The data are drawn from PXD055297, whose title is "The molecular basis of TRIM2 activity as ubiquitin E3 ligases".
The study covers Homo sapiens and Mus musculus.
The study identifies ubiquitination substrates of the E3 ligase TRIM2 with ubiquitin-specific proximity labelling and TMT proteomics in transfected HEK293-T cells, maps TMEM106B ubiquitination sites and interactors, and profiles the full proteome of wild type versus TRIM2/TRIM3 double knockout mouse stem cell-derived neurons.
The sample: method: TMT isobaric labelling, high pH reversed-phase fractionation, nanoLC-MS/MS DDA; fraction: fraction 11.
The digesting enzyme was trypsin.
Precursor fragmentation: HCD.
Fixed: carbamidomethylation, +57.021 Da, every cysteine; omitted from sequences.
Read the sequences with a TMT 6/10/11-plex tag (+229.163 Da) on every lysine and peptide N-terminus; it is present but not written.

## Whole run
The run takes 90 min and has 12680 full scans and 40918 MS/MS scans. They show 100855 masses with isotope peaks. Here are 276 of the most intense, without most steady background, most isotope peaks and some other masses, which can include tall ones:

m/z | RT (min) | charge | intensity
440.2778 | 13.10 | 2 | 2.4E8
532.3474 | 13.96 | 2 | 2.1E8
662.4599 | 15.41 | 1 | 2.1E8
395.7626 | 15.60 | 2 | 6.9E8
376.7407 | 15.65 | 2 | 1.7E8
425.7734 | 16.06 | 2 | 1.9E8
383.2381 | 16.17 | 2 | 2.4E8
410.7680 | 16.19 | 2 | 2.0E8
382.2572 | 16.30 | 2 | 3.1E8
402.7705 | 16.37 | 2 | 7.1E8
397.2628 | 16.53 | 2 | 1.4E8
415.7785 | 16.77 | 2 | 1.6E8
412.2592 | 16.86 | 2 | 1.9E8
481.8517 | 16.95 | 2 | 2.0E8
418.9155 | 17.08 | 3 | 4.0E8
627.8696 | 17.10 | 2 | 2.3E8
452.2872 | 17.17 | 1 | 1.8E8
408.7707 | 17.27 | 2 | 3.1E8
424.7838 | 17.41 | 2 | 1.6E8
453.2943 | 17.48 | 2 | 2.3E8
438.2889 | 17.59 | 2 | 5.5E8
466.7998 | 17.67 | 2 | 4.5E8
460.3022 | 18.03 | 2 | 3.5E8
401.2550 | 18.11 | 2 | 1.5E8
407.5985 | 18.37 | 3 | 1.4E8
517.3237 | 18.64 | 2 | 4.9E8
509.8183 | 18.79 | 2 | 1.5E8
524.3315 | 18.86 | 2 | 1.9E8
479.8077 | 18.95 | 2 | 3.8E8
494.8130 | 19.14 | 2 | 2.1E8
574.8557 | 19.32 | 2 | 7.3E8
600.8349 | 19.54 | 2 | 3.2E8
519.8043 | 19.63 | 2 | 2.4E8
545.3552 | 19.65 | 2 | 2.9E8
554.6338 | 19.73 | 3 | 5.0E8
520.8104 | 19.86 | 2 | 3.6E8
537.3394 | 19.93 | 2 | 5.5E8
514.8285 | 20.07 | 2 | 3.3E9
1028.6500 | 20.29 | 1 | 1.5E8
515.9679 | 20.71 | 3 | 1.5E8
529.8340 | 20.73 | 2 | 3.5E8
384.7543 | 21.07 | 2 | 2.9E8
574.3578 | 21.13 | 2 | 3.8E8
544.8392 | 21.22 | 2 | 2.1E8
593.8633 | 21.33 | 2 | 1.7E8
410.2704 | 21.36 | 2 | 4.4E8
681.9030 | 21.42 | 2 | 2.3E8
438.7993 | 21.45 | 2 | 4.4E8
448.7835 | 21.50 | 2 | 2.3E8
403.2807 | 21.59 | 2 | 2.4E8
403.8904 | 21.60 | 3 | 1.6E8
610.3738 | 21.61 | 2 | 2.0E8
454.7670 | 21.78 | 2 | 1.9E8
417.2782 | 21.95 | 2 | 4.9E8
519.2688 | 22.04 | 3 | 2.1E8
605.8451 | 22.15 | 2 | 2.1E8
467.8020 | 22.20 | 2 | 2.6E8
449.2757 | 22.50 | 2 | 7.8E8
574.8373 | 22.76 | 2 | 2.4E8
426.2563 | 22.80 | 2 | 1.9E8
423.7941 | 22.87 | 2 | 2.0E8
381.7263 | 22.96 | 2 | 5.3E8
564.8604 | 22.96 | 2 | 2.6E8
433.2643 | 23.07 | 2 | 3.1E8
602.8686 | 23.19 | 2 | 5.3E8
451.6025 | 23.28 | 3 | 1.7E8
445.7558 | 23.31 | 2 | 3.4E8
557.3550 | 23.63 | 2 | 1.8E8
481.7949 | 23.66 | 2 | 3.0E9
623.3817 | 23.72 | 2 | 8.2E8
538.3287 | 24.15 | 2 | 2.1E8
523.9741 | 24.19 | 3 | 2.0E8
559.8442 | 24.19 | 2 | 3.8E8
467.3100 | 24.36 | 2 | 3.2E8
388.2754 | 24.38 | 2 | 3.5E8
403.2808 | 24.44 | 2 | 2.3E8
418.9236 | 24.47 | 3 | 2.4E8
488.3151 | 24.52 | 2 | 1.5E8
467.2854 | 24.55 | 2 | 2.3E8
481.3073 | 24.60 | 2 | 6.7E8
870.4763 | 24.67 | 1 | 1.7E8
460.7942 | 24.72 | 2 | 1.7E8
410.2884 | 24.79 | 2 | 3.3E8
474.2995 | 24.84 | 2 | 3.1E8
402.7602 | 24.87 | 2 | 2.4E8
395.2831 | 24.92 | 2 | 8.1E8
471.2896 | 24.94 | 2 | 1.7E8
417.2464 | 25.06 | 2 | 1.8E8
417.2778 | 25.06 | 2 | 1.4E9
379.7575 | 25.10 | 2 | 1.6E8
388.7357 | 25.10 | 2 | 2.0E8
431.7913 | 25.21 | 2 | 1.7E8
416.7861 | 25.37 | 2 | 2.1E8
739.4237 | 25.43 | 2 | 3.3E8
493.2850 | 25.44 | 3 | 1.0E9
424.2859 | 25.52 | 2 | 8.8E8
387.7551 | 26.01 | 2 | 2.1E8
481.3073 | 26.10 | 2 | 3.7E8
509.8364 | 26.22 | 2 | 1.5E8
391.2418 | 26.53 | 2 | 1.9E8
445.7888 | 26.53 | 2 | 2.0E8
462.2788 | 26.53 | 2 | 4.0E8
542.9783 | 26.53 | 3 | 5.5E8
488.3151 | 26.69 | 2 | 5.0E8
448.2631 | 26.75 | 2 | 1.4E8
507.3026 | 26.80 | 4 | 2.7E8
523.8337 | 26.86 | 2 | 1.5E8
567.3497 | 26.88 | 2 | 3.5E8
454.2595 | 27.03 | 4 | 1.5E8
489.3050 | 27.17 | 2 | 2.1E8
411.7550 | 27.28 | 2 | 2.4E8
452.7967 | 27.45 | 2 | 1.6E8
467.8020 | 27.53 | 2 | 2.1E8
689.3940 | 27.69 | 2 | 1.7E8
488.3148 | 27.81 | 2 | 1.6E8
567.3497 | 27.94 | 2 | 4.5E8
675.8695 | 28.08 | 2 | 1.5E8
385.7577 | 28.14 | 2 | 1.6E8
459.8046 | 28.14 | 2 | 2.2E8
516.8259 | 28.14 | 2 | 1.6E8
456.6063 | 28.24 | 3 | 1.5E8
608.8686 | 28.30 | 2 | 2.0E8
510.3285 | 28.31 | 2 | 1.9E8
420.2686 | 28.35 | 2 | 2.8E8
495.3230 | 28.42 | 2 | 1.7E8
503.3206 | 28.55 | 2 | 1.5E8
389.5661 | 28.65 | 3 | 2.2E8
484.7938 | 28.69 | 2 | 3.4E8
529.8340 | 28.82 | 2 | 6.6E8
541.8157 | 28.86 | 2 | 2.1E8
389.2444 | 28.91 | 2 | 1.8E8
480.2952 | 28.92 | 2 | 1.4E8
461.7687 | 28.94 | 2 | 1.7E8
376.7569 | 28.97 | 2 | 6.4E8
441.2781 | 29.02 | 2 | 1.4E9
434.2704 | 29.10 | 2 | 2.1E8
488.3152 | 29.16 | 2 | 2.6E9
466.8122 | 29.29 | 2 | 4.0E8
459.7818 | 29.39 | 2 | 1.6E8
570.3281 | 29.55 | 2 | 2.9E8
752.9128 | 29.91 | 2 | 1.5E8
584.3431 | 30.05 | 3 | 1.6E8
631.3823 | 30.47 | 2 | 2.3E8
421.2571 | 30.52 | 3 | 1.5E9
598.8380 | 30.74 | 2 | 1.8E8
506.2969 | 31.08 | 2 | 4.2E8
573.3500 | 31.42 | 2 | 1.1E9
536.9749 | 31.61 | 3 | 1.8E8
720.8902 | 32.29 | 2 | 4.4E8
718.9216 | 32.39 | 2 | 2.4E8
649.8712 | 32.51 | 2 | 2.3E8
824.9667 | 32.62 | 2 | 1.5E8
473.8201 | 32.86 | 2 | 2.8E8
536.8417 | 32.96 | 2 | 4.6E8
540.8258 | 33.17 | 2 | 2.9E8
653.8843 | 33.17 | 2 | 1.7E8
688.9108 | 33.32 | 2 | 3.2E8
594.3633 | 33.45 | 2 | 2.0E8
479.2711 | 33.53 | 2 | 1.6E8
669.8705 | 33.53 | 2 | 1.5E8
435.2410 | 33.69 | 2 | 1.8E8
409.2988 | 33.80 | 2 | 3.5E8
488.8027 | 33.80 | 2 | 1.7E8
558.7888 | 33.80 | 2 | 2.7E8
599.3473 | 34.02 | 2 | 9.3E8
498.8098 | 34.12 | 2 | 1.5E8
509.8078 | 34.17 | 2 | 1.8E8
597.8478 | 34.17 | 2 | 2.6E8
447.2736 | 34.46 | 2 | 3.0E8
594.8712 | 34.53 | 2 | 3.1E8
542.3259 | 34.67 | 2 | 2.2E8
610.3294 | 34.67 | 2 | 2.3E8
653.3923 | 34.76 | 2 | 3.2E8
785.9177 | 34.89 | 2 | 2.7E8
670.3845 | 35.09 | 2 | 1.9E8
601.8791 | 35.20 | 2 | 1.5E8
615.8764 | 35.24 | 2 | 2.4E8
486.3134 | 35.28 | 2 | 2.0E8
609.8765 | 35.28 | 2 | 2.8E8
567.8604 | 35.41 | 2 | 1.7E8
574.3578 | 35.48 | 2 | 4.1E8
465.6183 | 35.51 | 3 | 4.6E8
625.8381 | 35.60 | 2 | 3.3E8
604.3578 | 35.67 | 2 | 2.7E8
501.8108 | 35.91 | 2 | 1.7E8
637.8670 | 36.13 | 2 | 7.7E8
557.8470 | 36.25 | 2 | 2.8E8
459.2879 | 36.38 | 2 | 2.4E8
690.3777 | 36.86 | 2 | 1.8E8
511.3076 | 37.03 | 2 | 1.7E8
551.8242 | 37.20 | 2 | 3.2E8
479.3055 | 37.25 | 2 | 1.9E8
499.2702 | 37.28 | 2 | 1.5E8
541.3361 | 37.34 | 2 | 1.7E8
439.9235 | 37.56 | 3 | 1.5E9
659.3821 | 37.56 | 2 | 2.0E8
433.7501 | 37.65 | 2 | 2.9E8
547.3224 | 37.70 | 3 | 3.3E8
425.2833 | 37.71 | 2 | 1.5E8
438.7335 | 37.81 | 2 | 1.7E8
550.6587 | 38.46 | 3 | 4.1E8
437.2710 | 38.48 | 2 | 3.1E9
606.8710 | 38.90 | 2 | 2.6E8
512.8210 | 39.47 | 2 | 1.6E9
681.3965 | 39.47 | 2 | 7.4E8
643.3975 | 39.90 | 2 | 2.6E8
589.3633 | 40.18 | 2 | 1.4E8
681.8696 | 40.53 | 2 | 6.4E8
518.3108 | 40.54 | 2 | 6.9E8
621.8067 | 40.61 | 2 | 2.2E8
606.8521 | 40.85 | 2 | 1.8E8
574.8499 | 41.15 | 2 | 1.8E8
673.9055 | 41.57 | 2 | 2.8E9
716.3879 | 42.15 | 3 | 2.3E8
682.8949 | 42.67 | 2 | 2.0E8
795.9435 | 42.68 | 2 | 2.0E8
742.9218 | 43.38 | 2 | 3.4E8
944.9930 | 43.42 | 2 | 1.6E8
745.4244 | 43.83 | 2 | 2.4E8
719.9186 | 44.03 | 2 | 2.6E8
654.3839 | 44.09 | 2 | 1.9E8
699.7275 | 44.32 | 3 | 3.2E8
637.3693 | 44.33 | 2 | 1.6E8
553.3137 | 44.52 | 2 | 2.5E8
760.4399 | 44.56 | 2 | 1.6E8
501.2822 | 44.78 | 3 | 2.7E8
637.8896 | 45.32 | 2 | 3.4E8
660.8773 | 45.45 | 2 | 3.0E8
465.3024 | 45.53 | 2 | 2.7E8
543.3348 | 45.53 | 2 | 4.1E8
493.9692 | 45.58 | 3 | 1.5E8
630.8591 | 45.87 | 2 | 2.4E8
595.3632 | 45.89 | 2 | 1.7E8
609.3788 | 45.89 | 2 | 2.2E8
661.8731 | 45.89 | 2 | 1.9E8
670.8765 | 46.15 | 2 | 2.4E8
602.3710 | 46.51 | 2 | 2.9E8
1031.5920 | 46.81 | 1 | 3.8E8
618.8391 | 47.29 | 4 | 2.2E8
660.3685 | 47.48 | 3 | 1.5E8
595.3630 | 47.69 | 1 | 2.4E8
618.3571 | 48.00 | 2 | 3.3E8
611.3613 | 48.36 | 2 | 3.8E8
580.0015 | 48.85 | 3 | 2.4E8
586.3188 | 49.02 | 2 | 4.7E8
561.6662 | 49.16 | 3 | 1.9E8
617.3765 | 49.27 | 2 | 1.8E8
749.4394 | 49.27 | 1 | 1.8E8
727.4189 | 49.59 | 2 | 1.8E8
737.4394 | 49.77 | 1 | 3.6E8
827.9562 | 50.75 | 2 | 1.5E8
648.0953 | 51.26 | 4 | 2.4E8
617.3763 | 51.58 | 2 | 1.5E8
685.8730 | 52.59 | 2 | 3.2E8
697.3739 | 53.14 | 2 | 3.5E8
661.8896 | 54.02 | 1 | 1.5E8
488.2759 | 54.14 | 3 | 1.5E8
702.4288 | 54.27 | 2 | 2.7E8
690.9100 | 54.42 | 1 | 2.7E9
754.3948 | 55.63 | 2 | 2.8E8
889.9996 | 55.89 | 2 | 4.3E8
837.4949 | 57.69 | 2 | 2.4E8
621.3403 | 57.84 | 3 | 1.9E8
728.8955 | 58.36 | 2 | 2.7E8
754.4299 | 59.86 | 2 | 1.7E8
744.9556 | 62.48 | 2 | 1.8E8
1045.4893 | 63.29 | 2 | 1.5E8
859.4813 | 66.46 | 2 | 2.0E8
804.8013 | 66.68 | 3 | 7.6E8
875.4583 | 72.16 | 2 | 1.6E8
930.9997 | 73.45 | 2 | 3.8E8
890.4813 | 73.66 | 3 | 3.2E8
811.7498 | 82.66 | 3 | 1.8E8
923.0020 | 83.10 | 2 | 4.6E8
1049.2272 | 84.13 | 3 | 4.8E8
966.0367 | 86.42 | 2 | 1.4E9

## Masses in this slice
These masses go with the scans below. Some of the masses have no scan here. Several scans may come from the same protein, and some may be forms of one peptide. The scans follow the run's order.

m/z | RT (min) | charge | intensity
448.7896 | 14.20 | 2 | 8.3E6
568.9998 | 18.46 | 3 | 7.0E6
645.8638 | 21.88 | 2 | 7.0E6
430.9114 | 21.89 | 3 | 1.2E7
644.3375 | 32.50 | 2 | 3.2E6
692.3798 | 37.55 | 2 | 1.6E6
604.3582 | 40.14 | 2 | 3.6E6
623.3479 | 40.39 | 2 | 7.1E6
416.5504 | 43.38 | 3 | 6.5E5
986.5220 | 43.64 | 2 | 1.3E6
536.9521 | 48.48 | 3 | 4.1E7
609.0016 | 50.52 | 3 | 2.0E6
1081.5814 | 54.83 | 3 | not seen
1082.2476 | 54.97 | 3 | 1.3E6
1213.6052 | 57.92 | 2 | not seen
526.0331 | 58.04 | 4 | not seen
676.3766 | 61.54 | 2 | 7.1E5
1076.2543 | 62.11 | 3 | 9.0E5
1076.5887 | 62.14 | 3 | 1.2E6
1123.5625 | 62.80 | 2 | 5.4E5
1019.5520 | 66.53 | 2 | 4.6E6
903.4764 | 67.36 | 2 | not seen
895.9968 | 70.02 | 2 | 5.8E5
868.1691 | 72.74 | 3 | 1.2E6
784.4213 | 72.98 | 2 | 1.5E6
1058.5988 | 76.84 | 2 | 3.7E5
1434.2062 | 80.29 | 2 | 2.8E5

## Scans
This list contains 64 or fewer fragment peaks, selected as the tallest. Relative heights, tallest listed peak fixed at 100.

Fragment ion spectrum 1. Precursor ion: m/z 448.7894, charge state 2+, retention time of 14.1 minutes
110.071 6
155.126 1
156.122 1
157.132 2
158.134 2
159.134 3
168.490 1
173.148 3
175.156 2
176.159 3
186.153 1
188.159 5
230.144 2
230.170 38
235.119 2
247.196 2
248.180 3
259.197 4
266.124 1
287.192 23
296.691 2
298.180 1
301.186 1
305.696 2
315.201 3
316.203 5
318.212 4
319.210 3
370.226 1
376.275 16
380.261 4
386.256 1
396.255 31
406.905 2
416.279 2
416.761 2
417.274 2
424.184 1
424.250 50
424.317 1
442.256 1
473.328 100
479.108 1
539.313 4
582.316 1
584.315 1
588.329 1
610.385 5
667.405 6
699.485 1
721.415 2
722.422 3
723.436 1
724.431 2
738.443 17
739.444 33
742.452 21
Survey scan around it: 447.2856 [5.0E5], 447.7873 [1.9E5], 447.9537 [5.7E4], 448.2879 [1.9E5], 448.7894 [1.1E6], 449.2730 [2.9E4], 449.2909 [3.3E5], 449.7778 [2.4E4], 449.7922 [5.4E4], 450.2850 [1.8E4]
Peptide candidates: not identified

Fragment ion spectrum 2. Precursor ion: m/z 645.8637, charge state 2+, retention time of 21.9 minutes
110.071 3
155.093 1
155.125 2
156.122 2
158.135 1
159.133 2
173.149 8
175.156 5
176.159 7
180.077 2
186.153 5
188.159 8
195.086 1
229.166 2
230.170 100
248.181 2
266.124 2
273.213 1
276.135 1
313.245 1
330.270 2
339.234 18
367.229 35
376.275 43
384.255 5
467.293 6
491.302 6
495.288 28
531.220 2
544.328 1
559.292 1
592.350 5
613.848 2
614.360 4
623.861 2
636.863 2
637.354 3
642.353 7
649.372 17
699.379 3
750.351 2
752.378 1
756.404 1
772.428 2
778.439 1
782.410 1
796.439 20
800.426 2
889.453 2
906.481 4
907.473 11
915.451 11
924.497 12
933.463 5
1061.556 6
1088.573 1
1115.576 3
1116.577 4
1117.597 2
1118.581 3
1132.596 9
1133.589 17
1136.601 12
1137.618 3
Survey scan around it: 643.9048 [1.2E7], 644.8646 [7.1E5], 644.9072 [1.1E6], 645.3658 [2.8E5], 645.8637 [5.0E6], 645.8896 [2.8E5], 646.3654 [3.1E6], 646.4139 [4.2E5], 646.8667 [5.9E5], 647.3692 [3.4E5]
Peptide candidates:
- HQFGTDK, probability 99%
Identified fragments: 376.28 is y1; 491.30 is y2; 592.35 is y3; 649.37 is y4; 796.44 is y5; 924.50 is y6; 367.23 is b1; 495.29 is b2; 642.35 is b3; 699.38 is b4; 800.43 is b5; 915.45 is b6; 906.48 is y6-H2O; 907.47 is y6-NH3; 782.41 is b5-H2O; 339.23 is a1; 467.29 is a2; 614.36 is a3; 772.43 is a5; 636.86 is precursor-H2O++; 637.35 is precursor-NH3++; 276.14 is internal-QF; 110.07 is imm. H; 230.17 is cleaved tag

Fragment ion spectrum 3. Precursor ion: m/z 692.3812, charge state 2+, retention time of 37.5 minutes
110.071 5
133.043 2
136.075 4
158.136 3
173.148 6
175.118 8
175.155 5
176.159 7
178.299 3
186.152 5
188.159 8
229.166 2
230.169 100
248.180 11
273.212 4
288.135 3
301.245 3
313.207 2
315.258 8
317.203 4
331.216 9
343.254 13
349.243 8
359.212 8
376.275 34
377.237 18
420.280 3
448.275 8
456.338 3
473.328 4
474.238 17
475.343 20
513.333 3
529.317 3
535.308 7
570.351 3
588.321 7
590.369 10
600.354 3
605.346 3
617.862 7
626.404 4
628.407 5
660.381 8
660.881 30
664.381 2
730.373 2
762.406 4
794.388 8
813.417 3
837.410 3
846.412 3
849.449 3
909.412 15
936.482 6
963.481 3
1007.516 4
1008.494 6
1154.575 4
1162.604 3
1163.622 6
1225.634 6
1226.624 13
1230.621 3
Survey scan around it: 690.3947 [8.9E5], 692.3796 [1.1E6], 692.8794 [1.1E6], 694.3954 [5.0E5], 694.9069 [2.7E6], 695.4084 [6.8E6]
Peptide candidates:
- FASSGDDVK, probability 99%
Identified fragments: 376.28 is y1; 475.34 is y2; 590.37 is y3; 849.45 is y6; 936.48 is y7; 1007.52 is y8; 377.24 is b1; 448.28 is b2; 535.31 is b3; 794.39 is b6; 909.41 is b7; 349.24 is a1; 420.28 is a2; 230.17 is cleaved tag

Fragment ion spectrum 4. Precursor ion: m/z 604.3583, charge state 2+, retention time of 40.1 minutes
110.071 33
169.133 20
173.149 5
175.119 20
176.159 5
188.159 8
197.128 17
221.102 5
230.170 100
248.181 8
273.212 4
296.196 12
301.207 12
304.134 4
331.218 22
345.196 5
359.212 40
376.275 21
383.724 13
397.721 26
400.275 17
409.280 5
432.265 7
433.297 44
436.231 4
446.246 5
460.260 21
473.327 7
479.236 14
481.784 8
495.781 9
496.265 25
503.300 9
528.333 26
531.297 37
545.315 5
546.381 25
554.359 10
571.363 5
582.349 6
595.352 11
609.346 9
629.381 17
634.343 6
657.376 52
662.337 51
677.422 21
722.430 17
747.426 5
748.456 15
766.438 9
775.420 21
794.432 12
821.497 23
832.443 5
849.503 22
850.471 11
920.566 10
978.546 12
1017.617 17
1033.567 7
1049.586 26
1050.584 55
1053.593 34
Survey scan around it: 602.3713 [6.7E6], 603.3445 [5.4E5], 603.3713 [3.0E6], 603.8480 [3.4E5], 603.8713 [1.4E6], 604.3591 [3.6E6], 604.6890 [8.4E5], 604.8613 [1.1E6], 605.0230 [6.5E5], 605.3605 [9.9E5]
Peptide candidates:
- ETAMIGK, probability 99%
Identified fragments: 376.28 is y1; 433.30 is y2; 546.38 is y3; 677.42 is y4; 748.46 is y5; 849.50 is y6; 359.21 is b1; 460.26 is b2; 531.30 is b3; 662.34 is b4; 775.42 is b5; 832.44 is b6; 331.22 is a1; 432.27 is a2; 503.30 is a3; 634.34 is a4; 747.43 is a5; 595.35 is precursor-H2O++; 304.13 is internal-TAM; 230.17 is cleaved tag

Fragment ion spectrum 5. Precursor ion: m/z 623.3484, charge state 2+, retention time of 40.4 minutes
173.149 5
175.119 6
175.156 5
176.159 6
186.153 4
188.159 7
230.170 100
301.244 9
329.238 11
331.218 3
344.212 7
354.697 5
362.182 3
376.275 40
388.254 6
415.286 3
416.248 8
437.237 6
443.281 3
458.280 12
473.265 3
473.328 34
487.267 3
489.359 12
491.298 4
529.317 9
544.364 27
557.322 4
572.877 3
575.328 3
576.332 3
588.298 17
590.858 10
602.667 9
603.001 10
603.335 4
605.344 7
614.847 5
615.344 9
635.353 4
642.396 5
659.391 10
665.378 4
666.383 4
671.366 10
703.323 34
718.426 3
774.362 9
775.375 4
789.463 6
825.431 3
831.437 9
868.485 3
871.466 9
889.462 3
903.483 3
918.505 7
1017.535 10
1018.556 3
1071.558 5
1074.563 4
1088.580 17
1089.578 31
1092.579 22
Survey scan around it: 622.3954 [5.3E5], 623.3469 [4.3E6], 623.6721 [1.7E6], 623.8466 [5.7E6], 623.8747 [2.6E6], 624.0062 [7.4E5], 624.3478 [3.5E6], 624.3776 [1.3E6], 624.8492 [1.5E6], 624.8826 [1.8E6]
Peptide candidates:
- NVNNPVFGR, probability 90%
Identified fragments: 175.12 is y1; 575.33 is y5; 344.21 is b1; 443.28 is b2; 557.32 is b3; 671.37 is b4; 362.18 is y3-NH3; 415.29 is a2; 230.17 is cleaved tag

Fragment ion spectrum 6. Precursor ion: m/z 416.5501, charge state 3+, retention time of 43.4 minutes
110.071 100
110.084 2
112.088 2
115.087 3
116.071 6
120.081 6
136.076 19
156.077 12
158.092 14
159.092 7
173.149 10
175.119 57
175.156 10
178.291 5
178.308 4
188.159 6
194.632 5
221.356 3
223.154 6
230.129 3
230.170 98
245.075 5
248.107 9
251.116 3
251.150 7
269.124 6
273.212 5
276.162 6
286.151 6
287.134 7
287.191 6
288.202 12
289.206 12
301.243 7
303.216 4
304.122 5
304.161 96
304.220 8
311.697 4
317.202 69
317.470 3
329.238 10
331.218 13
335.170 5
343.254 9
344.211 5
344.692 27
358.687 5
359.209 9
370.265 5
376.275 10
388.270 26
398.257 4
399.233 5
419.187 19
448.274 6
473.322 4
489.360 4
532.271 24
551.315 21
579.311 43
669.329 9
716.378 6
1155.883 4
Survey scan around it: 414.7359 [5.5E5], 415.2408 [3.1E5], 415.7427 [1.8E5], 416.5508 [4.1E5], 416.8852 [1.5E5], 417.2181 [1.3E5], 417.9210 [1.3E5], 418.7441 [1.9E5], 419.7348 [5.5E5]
Peptide candidates:
- WYHLDER, probability 80%
- none of these, probability 20%
Identified fragments: 175.12 is y1; 304.16 is y2; 419.19 is y3; 532.27 is y4; 669.33 is y5; 335.17 is y5++; 579.31 is b2; 716.38 is b3; 358.69 is b3++; 158.09 is y1-NH3; 286.15 is y2-H2O; 287.13 is y2-NH3; 551.32 is a2; 223.15 is internal-HL-CO; 245.08 is internal-DE; 251.15 is internal-HL; 110.07 is imm. H; 112.09 is imm. R-NH3; 136.08 is imm. Y; 159.09 is imm. W; 230.17 is cleaved tag

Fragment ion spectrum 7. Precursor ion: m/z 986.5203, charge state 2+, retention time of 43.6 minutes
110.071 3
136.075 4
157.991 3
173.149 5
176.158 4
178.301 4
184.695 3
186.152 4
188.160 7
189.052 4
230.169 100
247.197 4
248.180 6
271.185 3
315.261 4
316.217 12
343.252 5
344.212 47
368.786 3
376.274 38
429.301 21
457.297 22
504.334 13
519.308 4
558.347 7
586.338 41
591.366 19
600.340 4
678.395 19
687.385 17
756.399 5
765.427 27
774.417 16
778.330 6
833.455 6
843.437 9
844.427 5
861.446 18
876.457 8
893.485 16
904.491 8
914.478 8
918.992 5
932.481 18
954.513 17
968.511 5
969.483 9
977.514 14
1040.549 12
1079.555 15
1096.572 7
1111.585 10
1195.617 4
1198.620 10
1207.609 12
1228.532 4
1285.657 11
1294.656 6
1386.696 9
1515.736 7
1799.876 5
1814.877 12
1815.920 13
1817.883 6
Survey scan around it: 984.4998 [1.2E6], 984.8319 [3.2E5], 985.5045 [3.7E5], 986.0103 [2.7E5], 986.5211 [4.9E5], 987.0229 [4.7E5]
Peptide candidates:
- NLETSSAFQSSSQK, probability 99%
Identified fragments: 376.27 is y1; 504.33 is y2; 591.37 is y3; 678.40 is y4; 765.43 is y5; 893.49 is y6; 1040.55 is y7; 1111.59 is y8; 1198.62 is y9; 1285.66 is y10; 1386.70 is y11; 1515.74 is y12; 344.21 is b1; 457.30 is b2; 586.34 is b3; 687.39 is b4; 774.42 is b5; 861.45 is b6; 932.48 is b7; 1079.56 is b8; 1207.61 is b9; 1294.66 is b10; 876.46 is y6-NH3; 756.40 is b5-H2O; 843.44 is b6-H2O; 844.43 is b6-NH3; 914.48 is b7-H2O; 316.22 is a1; 429.30 is a2; 558.35 is a3; 833.46 is a6; 904.49 is a7; 977.51 is precursor-H2O++; 230.17 is cleaved tag

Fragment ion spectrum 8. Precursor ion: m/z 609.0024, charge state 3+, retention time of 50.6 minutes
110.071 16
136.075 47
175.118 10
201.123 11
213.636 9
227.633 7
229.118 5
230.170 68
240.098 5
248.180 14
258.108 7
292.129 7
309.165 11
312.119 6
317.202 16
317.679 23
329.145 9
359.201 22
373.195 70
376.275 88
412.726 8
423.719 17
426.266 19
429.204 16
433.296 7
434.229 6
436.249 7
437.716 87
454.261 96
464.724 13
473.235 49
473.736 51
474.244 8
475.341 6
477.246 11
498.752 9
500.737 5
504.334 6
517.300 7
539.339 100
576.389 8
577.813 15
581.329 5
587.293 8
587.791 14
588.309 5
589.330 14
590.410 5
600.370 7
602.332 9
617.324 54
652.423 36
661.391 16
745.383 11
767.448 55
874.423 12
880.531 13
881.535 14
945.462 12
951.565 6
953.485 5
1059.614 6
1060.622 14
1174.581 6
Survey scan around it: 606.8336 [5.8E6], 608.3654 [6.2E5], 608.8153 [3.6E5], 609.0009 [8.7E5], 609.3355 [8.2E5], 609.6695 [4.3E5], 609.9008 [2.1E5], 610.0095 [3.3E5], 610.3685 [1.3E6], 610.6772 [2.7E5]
Peptide candidates:
- SHYQEAIDIYK, probability 99%
Identified fragments: 376.28 is y1; 539.34 is y2; 652.42 is y3; 767.45 is y4; 880.53 is y5; 951.57 is y6; 317.20 is b1; 454.26 is b2; 227.63 is b2++; 617.32 is b3; 309.17 is b3++; 745.38 is b4; 373.20 is b4++; 874.42 is b5; 437.72 is b5++; 945.46 is b6; 473.24 is b6++; 587.29 is b8++; 436.25 is b2-H2O; 429.20 is b5-NH3++; 464.72 is b6-NH3++; 426.27 is a2; 589.33 is a3; 201.12 is internal-ID-CO; 229.12 is internal-ID; 240.10 is internal-QE-H2O; 258.11 is internal-QE; 292.13 is internal-YQ; 329.15 is internal-QEA; 110.07 is imm. H; 136.08 is imm. Y; 230.17 is cleaved tag; 473.74 is b6++ iso1; 881.54 is y5 iso1

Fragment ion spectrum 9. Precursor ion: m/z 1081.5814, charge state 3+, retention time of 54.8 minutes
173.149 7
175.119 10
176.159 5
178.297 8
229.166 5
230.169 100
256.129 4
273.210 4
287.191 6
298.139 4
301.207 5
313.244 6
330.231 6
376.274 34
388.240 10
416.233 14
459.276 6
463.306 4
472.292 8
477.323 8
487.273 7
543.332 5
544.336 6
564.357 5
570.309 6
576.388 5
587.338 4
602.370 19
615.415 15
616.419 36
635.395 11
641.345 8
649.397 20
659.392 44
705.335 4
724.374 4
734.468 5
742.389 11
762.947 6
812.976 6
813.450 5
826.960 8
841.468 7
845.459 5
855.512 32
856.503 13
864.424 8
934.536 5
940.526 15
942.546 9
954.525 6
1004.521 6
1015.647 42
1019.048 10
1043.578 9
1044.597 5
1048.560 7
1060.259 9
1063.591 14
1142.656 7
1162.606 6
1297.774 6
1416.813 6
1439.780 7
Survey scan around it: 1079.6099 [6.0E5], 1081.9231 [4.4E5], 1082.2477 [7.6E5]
Peptide candidates:
- GEAM[Oxidation]ATVVKPEESPAEVTSPVGPEK, probability 99%
Identified fragments: 376.27 is y1; 602.37 is y3; 659.39 is y4; 855.51 is y6; 942.55 is y7; 1043.58 is y8; 1142.66 is y9; 1439.78 is y12; 287.19 is b1; 416.23 is b2; 487.27 is b3; 705.34 is b5; 1004.52 is b8; 570.31 is b4-CH4SO; 641.35 is b5-CH4SO; 742.39 is b6-CH4SO; 940.53 is b8-CH4SO; 388.24 is a2; 459.28 is a3; 256.13 is internal-SPA; 298.14 is internal-PAE; 230.17 is cleaved tag

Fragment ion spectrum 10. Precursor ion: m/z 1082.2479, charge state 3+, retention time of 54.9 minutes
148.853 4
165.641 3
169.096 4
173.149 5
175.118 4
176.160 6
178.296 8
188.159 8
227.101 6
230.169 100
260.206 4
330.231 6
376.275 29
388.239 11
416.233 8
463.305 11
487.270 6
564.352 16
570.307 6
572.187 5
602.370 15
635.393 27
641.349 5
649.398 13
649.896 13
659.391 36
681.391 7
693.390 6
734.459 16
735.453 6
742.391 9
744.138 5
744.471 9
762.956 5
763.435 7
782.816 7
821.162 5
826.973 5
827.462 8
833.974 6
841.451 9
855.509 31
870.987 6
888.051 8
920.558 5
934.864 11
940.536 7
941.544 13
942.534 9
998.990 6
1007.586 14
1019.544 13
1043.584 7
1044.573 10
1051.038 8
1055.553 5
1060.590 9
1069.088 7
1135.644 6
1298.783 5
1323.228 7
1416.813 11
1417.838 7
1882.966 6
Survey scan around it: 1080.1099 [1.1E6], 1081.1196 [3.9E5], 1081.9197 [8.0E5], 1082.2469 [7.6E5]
Peptide candidates:
- GEAM[Oxidation]ATVVKPEESPAEVTSPVGPEK with an M+2 precursor, probability 90%
Identified fragments: 376.28 is y1; 602.37 is y3; 659.39 is y4; 855.51 is y6; 942.53 is y7; 1043.58 is y8; 416.23 is b2; 487.27 is b3; 681.39 is b9++; 1051.04 is b16++; 570.31 is b4-CH4SO; 742.39 is b6-CH4SO; 1882.97 is b14-H2O; 388.24 is a2; 230.17 is cleaved tag

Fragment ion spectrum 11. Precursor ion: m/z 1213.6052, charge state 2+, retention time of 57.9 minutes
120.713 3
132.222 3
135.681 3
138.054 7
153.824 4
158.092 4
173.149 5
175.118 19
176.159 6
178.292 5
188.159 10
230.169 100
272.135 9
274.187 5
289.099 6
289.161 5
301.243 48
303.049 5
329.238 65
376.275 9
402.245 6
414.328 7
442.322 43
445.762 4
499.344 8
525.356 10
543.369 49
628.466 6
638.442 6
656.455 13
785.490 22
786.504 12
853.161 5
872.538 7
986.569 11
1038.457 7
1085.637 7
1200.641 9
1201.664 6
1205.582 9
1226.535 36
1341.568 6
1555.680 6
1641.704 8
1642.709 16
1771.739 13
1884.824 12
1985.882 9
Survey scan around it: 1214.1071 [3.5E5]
Peptide candidates:
- VLTLESNVDSTSSSSCQINR, probability 99%
Identified fragments: 175.12 is y1; 289.16 is y2; 402.25 is y3; 1038.46 is y9; 1226.54 is y11; 1341.57 is y12; 1641.70 is y15; 329.24 is b1; 442.32 is b2; 543.37 is b3; 656.46 is b4; 785.49 is b5; 986.57 is b7; 1085.64 is b8; 158.09 is y1-NH3; 272.14 is y2-NH3; 525.36 is b3-H2O; 638.44 is b4-H2O; 301.24 is a1; 414.33 is a2; 230.17 is cleaved tag; 1642.71 is y15 iso1

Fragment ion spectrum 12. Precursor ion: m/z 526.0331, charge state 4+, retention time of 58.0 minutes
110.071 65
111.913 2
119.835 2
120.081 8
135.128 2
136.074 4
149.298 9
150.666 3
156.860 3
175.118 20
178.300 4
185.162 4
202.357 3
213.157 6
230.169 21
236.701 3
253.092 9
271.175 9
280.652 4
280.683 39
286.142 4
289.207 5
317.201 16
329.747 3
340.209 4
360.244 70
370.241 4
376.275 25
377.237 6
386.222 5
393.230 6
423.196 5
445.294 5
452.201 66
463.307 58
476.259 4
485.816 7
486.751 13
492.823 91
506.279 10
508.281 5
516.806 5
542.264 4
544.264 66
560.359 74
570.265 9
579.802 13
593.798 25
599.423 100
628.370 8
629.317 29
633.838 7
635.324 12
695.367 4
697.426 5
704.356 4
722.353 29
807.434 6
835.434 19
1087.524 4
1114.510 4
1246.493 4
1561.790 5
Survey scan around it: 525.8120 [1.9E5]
Peptide candidates:
- FEESIHDVAFHPSK, probability 99%
Identified fragments: 376.28 is y1; 463.31 is y2; 560.36 is y3; 280.68 is y3++; 633.84 is y9++; 377.24 is b1; 506.28 is b2; 635.32 is b3; 722.35 is b4; 835.43 is b5; 486.75 is b6++; 1087.52 is b7; 544.26 is b7++; 593.80 is b8++; 629.32 is b9++; 445.29 is y2-H2O; 340.21 is y4-H2O++; 253.09 is internal-HD; 423.20 is internal-HDVA; 110.07 is imm. H; 120.08 is imm. F; 230.17 is cleaved tag

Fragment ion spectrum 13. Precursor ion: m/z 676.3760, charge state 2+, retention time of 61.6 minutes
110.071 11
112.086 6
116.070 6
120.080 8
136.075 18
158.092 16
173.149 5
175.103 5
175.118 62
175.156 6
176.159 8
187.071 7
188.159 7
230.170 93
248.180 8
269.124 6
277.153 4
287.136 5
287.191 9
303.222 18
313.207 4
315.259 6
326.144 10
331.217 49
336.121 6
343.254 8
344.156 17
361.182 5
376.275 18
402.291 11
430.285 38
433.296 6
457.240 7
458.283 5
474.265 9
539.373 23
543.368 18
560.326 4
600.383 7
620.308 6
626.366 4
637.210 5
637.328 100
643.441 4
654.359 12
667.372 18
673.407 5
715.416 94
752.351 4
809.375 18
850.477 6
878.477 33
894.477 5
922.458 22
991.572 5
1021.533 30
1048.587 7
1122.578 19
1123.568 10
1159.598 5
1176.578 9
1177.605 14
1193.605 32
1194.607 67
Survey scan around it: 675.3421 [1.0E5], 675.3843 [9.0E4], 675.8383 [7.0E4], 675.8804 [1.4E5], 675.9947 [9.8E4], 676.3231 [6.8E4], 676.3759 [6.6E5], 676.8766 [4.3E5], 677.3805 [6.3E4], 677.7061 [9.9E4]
Peptide candidates:
- TVIGDYLGER, probability 99%
Identified fragments: 175.12 is y1; 361.18 is y3; 474.27 is y4; 637.33 is y5; 752.35 is y6; 809.38 is y7; 922.46 is y8; 1021.53 is y9; 331.22 is b1; 430.29 is b2; 543.37 is b3; 600.38 is b4; 715.42 is b5; 878.48 is b6; 991.57 is b7; 1048.59 is b8; 158.09 is y1-NH3; 287.14 is y2-NH3; 344.16 is y3-NH3; 457.24 is y4-NH3; 620.31 is y5-NH3; 303.22 is a1; 402.29 is a2; 667.37 is precursor-H2O++; 187.07 is internal-GE; 277.15 is internal-YL; 336.12 is internal-GDY; 112.09 is imm. R-NH3; 136.08 is imm. Y; 230.17 is cleaved tag

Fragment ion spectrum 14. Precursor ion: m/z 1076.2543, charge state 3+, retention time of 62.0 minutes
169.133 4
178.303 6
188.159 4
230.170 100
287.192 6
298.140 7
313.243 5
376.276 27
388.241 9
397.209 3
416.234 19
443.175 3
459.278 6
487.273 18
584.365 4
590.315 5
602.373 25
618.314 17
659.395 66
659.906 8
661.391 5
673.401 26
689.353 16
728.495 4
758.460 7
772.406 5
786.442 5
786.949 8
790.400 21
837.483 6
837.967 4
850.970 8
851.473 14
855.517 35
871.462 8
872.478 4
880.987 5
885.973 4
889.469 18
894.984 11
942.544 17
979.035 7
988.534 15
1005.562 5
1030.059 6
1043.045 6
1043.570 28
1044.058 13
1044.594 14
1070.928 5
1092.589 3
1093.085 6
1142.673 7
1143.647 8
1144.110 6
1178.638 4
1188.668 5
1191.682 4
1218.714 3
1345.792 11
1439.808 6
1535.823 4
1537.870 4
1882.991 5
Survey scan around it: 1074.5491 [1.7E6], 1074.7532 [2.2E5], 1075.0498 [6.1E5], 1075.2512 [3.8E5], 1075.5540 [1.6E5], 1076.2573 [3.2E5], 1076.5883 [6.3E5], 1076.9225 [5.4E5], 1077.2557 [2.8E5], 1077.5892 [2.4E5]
Relative to scan 9, this peptide measures about 15.98 Da lighter. Shared peaks include scan 9's b3, y1, y3, y4, y6, y7, y9 and y12. Moved by the same mass: that scan's b5 to 689.35, b8 to 988.53.
Peptide candidates:
- GEAMATVVKPEESPAEVTSPVGPEK, probability 99%
Identified fragments: 376.28 is y1; 602.37 is y3; 659.40 is y4; 758.46 is y5; 855.52 is y6; 942.54 is y7; 1142.67 is y9; 1439.81 is y12; 287.19 is b1; 416.23 is b2; 487.27 is b3; 618.31 is b4; 689.35 is b5; 790.40 is b6; 889.47 is b7; 988.53 is b8; 1345.79 is b9; 673.40 is b9++; 786.44 is b11++; 850.97 is b12++; 1043.05 is b16++; 1092.59 is b17++; 584.37 is y3-H2O; 871.46 is b7-H2O; 885.97 is b13-NH3++; 388.24 is a2; 459.28 is a3; 590.32 is a4; 298.14 is internal-PAE; 397.21 is internal-PAEV; 443.18 is internal-PEES; 230.17 is cleaved tag; 786.95 is b11++ iso1; 851.47 is b12++ iso1; 1093.09 is b17++ iso1

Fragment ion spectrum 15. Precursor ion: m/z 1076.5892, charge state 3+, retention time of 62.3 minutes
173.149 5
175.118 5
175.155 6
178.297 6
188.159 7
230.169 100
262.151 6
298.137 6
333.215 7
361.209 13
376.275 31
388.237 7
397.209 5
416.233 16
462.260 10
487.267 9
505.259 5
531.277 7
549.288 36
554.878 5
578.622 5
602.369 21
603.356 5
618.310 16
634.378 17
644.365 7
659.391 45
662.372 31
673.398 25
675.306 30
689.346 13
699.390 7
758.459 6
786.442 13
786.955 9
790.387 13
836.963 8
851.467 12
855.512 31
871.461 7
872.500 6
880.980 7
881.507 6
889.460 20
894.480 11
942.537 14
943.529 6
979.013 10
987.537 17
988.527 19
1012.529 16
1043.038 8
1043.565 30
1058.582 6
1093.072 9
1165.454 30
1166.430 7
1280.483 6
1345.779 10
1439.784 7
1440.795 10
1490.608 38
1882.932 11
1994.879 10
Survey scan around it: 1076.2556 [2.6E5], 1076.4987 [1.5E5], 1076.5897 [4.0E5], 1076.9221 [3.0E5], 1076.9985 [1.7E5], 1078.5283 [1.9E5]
Peptide candidates:
- GEAMATVVKPEESPAEVTSPVGPEK with an M+1 precursor, probability 99%
Identified fragments: 376.28 is y1; 602.37 is y3; 659.39 is y4; 758.46 is y5; 855.51 is y6; 942.54 is y7; 1439.78 is y12; 416.23 is b2; 487.27 is b3; 618.31 is b4; 689.35 is b5; 790.39 is b6; 889.46 is b7; 988.53 is b8; 1345.78 is b9; 673.40 is b9++; 786.44 is b11++; 894.48 is b13++; 1043.04 is b16++; 871.46 is b7-H2O; 388.24 is a2; 298.14 is internal-PAE; 397.21 is internal-PAEV; 230.17 is cleaved tag; 1440.80 is y12 iso1

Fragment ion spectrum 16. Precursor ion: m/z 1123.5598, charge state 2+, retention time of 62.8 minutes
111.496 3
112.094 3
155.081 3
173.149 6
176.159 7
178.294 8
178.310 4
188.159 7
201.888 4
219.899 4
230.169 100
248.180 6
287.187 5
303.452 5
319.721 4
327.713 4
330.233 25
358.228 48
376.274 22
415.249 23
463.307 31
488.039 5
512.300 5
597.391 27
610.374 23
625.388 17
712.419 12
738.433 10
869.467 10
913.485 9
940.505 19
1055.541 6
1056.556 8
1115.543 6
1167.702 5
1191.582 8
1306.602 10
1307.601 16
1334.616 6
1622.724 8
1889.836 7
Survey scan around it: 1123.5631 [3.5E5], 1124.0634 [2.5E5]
Peptide candidates:
- QGPISSNYDDAMQFSK, probability 99%
Identified fragments: 376.27 is y1; 463.31 is y2; 610.37 is y3; 738.43 is y4; 869.47 is y5; 940.51 is y6; 1055.54 is y7; 358.23 is b1; 415.25 is b2; 512.30 is b3; 625.39 is b4; 712.42 is b5; 913.49 is b7; 1191.58 is b9; 1306.60 is b10; 330.23 is a1; 597.39 is a4; 155.08 is internal-GP; 230.17 is cleaved tag; 1307.60 is b10 iso1

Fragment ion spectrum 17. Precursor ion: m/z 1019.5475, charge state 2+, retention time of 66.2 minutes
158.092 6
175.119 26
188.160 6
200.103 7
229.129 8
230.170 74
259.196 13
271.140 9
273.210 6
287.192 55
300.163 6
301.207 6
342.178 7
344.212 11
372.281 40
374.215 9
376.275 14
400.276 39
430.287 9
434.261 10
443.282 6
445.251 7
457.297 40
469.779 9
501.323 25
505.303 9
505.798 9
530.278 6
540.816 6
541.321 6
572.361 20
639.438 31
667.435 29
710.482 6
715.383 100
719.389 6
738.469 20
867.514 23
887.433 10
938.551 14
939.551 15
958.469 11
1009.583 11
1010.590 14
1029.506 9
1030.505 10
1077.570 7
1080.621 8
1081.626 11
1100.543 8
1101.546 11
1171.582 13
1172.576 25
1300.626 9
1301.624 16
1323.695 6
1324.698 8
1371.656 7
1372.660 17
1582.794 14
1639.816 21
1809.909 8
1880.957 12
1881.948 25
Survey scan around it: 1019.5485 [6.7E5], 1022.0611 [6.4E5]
Peptide candidates:
- GLGPLAEAAAAGDGAAAAGAAR, probability 99%
Identified fragments: 175.12 is y1; 374.22 is y4; 445.25 is y5; 715.38 is y9; 887.43 is y11; 958.47 is y12; 1029.51 is y13; 1100.54 is y14; 1171.58 is y15; 1300.63 is y16; 1371.66 is y17; 287.19 is b1; 400.28 is b2; 457.30 is b3; 667.44 is b5; 738.47 is b6; 867.51 is b7; 938.55 is b8; 1009.58 is b9; 1080.62 is b10; 158.09 is y1-NH3; 229.13 is y2-NH3; 300.16 is y3-NH3; 259.20 is a1; 372.28 is a2; 639.44 is a5; 200.10 is internal-AAG; 271.14 is internal-AAAG; 230.17 is cleaved tag; 939.55 is b8 iso1; 1010.59 is b9 iso1; 1030.51 is y13 iso1

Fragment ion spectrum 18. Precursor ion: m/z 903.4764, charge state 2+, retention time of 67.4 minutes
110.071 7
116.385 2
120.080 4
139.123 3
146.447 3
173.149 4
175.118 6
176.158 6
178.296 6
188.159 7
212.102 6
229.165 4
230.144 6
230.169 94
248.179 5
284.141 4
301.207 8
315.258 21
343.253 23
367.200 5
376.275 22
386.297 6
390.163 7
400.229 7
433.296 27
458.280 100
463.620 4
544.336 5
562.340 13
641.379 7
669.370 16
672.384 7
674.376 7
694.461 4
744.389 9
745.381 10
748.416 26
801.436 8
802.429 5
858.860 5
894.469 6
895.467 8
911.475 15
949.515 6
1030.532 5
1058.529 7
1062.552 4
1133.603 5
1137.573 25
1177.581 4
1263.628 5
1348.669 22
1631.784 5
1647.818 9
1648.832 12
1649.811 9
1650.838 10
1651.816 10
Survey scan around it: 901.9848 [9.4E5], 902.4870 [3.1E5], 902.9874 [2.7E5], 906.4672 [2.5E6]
Peptide candidates:
- LDPNPEYWEGK, probability 99%
Identified fragments: 376.28 is y1; 433.30 is y2; 562.34 is y3; 748.42 is y4; 911.48 is y5; 1137.57 is y7; 1348.67 is y9; 343.25 is b1; 458.28 is b2; 669.37 is b4; 895.47 is b6; 1058.53 is b7; 315.26 is a1; 641.38 is a4; 1030.53 is a7; 894.47 is precursor-H2O++; 212.10 is internal-PN; 390.16 is internal-PEY; 230.17 is cleaved tag

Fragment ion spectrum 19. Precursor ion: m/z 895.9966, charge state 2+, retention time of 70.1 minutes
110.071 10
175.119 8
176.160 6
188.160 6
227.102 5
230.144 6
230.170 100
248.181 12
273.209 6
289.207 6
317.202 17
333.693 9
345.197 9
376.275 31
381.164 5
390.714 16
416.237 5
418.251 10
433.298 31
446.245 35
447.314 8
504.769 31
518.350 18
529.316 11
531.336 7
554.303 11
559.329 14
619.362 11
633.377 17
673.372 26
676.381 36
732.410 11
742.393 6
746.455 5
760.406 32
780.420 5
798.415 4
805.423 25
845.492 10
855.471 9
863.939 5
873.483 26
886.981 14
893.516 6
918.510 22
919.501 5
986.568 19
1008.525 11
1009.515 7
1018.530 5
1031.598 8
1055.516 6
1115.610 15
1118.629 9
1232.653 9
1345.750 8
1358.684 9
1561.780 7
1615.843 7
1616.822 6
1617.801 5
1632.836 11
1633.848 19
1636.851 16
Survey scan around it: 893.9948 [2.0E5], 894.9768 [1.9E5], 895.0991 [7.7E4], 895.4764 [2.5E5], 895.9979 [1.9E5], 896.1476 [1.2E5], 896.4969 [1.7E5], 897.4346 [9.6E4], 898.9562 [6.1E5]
Peptide candidates:
- SELNSLLEGGEGK, probability 99%
Identified fragments: 376.28 is y1; 433.30 is y2; 619.36 is y4; 676.38 is y5; 805.42 is y6; 918.51 is y7; 1031.60 is y8; 1118.63 is y9; 1232.65 is y10; 1345.75 is y11; 317.20 is b1; 446.25 is b2; 559.33 is b3; 673.37 is b4; 760.41 is b5; 873.48 is b6; 986.57 is b7; 1115.61 is b8; 1358.68 is b11; 742.39 is b5-H2O; 855.47 is b6-H2O; 289.21 is a1; 418.25 is a2; 531.34 is a3; 732.41 is a5; 845.49 is a6; 886.98 is precursor-H2O++; 230.17 is cleaved tag

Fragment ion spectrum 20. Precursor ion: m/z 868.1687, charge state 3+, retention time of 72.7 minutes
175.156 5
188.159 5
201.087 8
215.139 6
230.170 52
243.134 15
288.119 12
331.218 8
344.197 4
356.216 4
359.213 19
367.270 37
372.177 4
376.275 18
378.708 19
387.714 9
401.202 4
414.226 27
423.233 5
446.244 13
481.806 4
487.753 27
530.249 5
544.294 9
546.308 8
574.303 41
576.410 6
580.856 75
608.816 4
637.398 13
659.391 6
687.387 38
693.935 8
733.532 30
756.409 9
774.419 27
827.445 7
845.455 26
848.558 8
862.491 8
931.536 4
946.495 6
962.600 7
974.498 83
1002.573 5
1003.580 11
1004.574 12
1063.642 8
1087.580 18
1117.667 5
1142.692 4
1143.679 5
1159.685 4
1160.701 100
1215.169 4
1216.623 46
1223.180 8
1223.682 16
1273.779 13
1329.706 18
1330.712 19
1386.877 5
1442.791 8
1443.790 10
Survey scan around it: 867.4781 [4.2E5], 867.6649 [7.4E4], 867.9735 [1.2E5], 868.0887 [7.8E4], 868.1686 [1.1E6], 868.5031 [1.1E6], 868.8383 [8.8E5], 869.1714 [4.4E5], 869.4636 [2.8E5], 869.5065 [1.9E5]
Peptide candidates:
- ESQISAEIELLPTNDKK, probability 99%
Identified fragments: 376.28 is y1; 733.53 is y2; 367.27 is y2++; 848.56 is y3; 962.60 is y4; 481.81 is y4++; 1063.64 is y5; 1160.70 is y6; 580.86 is y6++; 1273.78 is y7; 637.40 is y7++; 1386.88 is y8; 693.94 is y8++; 359.21 is b1; 446.24 is b2; 574.30 is b3; 687.39 is b4; 774.42 is b5; 845.46 is b6; 974.50 is b7; 1087.58 is b8; 1216.62 is b9; 1329.71 is b10; 1442.79 is b11; 1142.69 is y6-H2O; 1143.68 is y6-NH3; 756.41 is b5-H2O; 827.45 is b6-H2O; 331.22 is a1; 546.31 is a3; 659.39 is a4; 862.49 is precursor-NH3+++; 201.09 is internal-AE; 215.14 is internal-EI-CO; 243.13 is internal-EI; 288.12 is internal-SAE; 356.22 is internal-IEL; 372.18 is internal-EIE; 401.20 is internal-ISAE; 230.17 is cleaved tag; 1330.71 is b10 iso1; 1443.79 is b11 iso1

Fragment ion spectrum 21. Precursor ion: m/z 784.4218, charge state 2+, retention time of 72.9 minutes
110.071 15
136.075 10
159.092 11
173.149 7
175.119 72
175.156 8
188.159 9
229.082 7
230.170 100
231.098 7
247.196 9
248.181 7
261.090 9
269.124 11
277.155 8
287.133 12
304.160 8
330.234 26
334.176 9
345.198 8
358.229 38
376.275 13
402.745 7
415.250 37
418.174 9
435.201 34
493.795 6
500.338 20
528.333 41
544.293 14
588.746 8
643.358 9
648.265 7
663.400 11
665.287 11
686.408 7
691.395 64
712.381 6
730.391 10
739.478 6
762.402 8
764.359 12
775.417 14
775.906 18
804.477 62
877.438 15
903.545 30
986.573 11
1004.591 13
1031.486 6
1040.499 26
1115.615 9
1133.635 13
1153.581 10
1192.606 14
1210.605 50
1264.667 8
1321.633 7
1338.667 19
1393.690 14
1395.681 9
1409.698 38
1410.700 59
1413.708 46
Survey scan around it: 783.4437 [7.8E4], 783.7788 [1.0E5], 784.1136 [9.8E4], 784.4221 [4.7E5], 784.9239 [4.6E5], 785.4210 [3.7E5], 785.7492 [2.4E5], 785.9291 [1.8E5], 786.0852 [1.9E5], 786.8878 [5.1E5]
Peptide candidates:
- QGLYLVTEMER, probability 99%
Identified fragments: 175.12 is y1; 304.16 is y2; 435.20 is y3; 665.29 is y5; 764.36 is y6; 877.44 is y7; 1040.50 is y8; 1153.58 is y9; 1210.61 is y10; 358.23 is b1; 415.25 is b2; 528.33 is b3; 691.40 is b4; 804.48 is b5; 903.55 is b6; 1004.59 is b7; 1133.64 is b8; 1264.67 is b9; 287.13 is y2-NH3; 418.17 is y3-NH3; 648.27 is y5-NH3; 1192.61 is y10-H2O; 986.57 is b7-H2O; 1115.62 is b8-H2O; 330.23 is a1; 500.34 is a3; 663.40 is a4; 775.42 is precursor-H2O++; 775.91 is precursor-NH3++; 231.10 is internal-TE; 261.09 is internal-EM; 277.16 is internal-LY; 334.18 is internal-GLY; 136.08 is imm. Y; 230.17 is cleaved tag

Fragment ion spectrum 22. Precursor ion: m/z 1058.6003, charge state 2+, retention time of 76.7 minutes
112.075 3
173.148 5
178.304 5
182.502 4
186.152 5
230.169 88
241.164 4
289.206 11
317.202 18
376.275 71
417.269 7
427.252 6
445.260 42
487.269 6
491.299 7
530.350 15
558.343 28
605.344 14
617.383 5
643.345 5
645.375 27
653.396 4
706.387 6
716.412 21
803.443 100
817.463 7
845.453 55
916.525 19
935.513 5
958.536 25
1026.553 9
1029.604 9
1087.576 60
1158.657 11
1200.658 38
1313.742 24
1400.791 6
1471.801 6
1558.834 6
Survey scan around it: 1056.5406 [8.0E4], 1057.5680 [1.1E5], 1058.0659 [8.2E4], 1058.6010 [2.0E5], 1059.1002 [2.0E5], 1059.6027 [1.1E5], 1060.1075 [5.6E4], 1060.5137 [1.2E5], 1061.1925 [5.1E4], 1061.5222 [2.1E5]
Peptide candidates:
- SQISAEIELLPTNDK, probability 99%
Identified fragments: 376.28 is y1; 491.30 is y2; 605.34 is y3; 706.39 is y4; 803.44 is y5; 916.53 is y6; 1029.60 is y7; 1158.66 is y8; 1400.79 is y10; 1471.80 is y11; 1558.83 is y12; 317.20 is b1; 445.26 is b2; 558.34 is b3; 645.38 is b4; 716.41 is b5; 845.45 is b6; 958.54 is b7; 1087.58 is b8; 1200.66 is b9; 1313.74 is b10; 427.25 is b2-H2O; 289.21 is a1; 417.27 is a2; 530.35 is a3; 617.38 is a4; 817.46 is a6; 230.17 is cleaved tag

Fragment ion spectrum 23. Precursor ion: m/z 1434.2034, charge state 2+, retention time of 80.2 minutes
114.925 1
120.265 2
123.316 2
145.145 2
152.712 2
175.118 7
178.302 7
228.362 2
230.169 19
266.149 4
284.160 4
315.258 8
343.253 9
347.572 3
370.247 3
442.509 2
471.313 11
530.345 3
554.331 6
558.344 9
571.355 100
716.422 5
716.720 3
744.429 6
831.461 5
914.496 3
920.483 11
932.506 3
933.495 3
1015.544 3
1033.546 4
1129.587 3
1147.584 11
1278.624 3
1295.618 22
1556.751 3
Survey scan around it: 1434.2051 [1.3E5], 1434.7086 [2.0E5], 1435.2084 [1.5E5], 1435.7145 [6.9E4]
Peptide candidates:
- IQSWSTTNPNVDPYDAYDPSVLR, probability 99%
Identified fragments: 175.12 is y1; 571.36 is y5; 920.48 is y8; 1295.62 is y11; 343.25 is b1; 471.31 is b2; 558.34 is b3; 744.43 is b4; 831.46 is b5; 932.51 is b6; 1033.55 is b7; 1147.58 is b8; 370.25 is y3-NH3; 554.33 is y5-NH3; 914.50 is b6-H2O; 1015.54 is b7-H2O; 1129.59 is b8-H2O; 315.26 is a1; 530.35 is a3; 266.15 is internal-PSV-H2O; 284.16 is internal-PSV; 230.17 is cleaved tag

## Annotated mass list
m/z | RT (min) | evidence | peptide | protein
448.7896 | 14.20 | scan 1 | not assigned | -
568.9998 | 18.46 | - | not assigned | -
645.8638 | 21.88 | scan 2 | HQFGTDK | Scaf4
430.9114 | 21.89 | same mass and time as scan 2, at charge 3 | HQFGTDK | Scaf4
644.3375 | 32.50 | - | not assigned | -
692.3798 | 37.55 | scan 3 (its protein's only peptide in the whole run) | FASSGDDVK | Nedd1 (rests on one peptide)
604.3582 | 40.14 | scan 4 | ETAMIGK | Strn
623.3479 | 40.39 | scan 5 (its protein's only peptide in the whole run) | NVNNPVFGR | Capn6 (rests on one peptide)
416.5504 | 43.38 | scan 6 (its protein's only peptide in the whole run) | WYHLDER (uncertain) | Stox2, if the peptide is right (rests on one peptide)
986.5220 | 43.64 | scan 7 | NLETSSAFQSSSQK | Znf281
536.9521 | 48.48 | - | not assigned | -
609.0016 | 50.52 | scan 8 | SHYQEAIDIYK | Ift56
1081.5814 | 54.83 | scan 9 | GEAM[Oxidation]ATVVKPEESPAEVTSPVGPEK | Scaf4
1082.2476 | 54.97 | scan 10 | GEAM[Oxidation]ATVVKPEESPAEVTSPVGPEK with an M+2 precursor | Scaf4
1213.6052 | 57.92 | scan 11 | VLTLESNVDSTSSSSCQINR | Strn
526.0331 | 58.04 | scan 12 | FEESIHDVAFHPSK | Strn
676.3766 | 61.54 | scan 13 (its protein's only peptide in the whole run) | TVIGDYLGER | Cyth3 (rests on one peptide)
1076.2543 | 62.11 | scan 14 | GEAMATVVKPEESPAEVTSPVGPEK | Scaf4
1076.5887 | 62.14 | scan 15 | GEAMATVVKPEESPAEVTSPVGPEK with an M+1 precursor | Scaf4
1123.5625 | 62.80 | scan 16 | QGPISSNYDDAMQFSK | Znf281
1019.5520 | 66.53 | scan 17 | GLGPLAEAAAAGDGAAAAGAAR | Strn
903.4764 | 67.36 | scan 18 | LDPNPEYWEGK | Ift56
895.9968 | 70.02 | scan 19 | SELNSLLEGGEGK | Wdr35
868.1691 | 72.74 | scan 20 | ESQISAEIELLPTNDKK | Ap2m1
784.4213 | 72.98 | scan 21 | QGLYLVTEMER | Nbas
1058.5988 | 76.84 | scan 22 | SQISAEIELLPTNDK | Ap2m1
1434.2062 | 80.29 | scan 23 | IQSWSTTNPNVDPYDAYDPSVLR | Strn

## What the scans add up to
- Scans 2, 9, 10, 14 and 15: 2 peptides of SR-related and CTD-associated factor 4 (Scaf4, Q7TSH6). These scans cover residues 75-81 and 1149-1173 of its 1183 residues.
- Scans 4, 11, 12, 17 and 23: 5 peptides of Striatin (Strn, O55106). These scans cover residues 23-44, 215-221, 540-562, 650-669 and 751-764 of its 780 residues.
- Scans 7 and 16: 2 peptides of Zinc finger protein 281 (Znf281, Q99LI5). These scans cover residues 521-536 and 771-784 of its 893 residues.
- Scans 8 and 18: 2 peptides of Intraflagellar transport protein 56 (Ift56, Q8BS45). These scans cover residues 165-175 and 490-500 of its 554 residues.
- Scans 20 and 22: 2 peptides of AP-2 complex subunit mu (Ap2m1, P84091). These scans cover residues 363-379 of its 435 residues.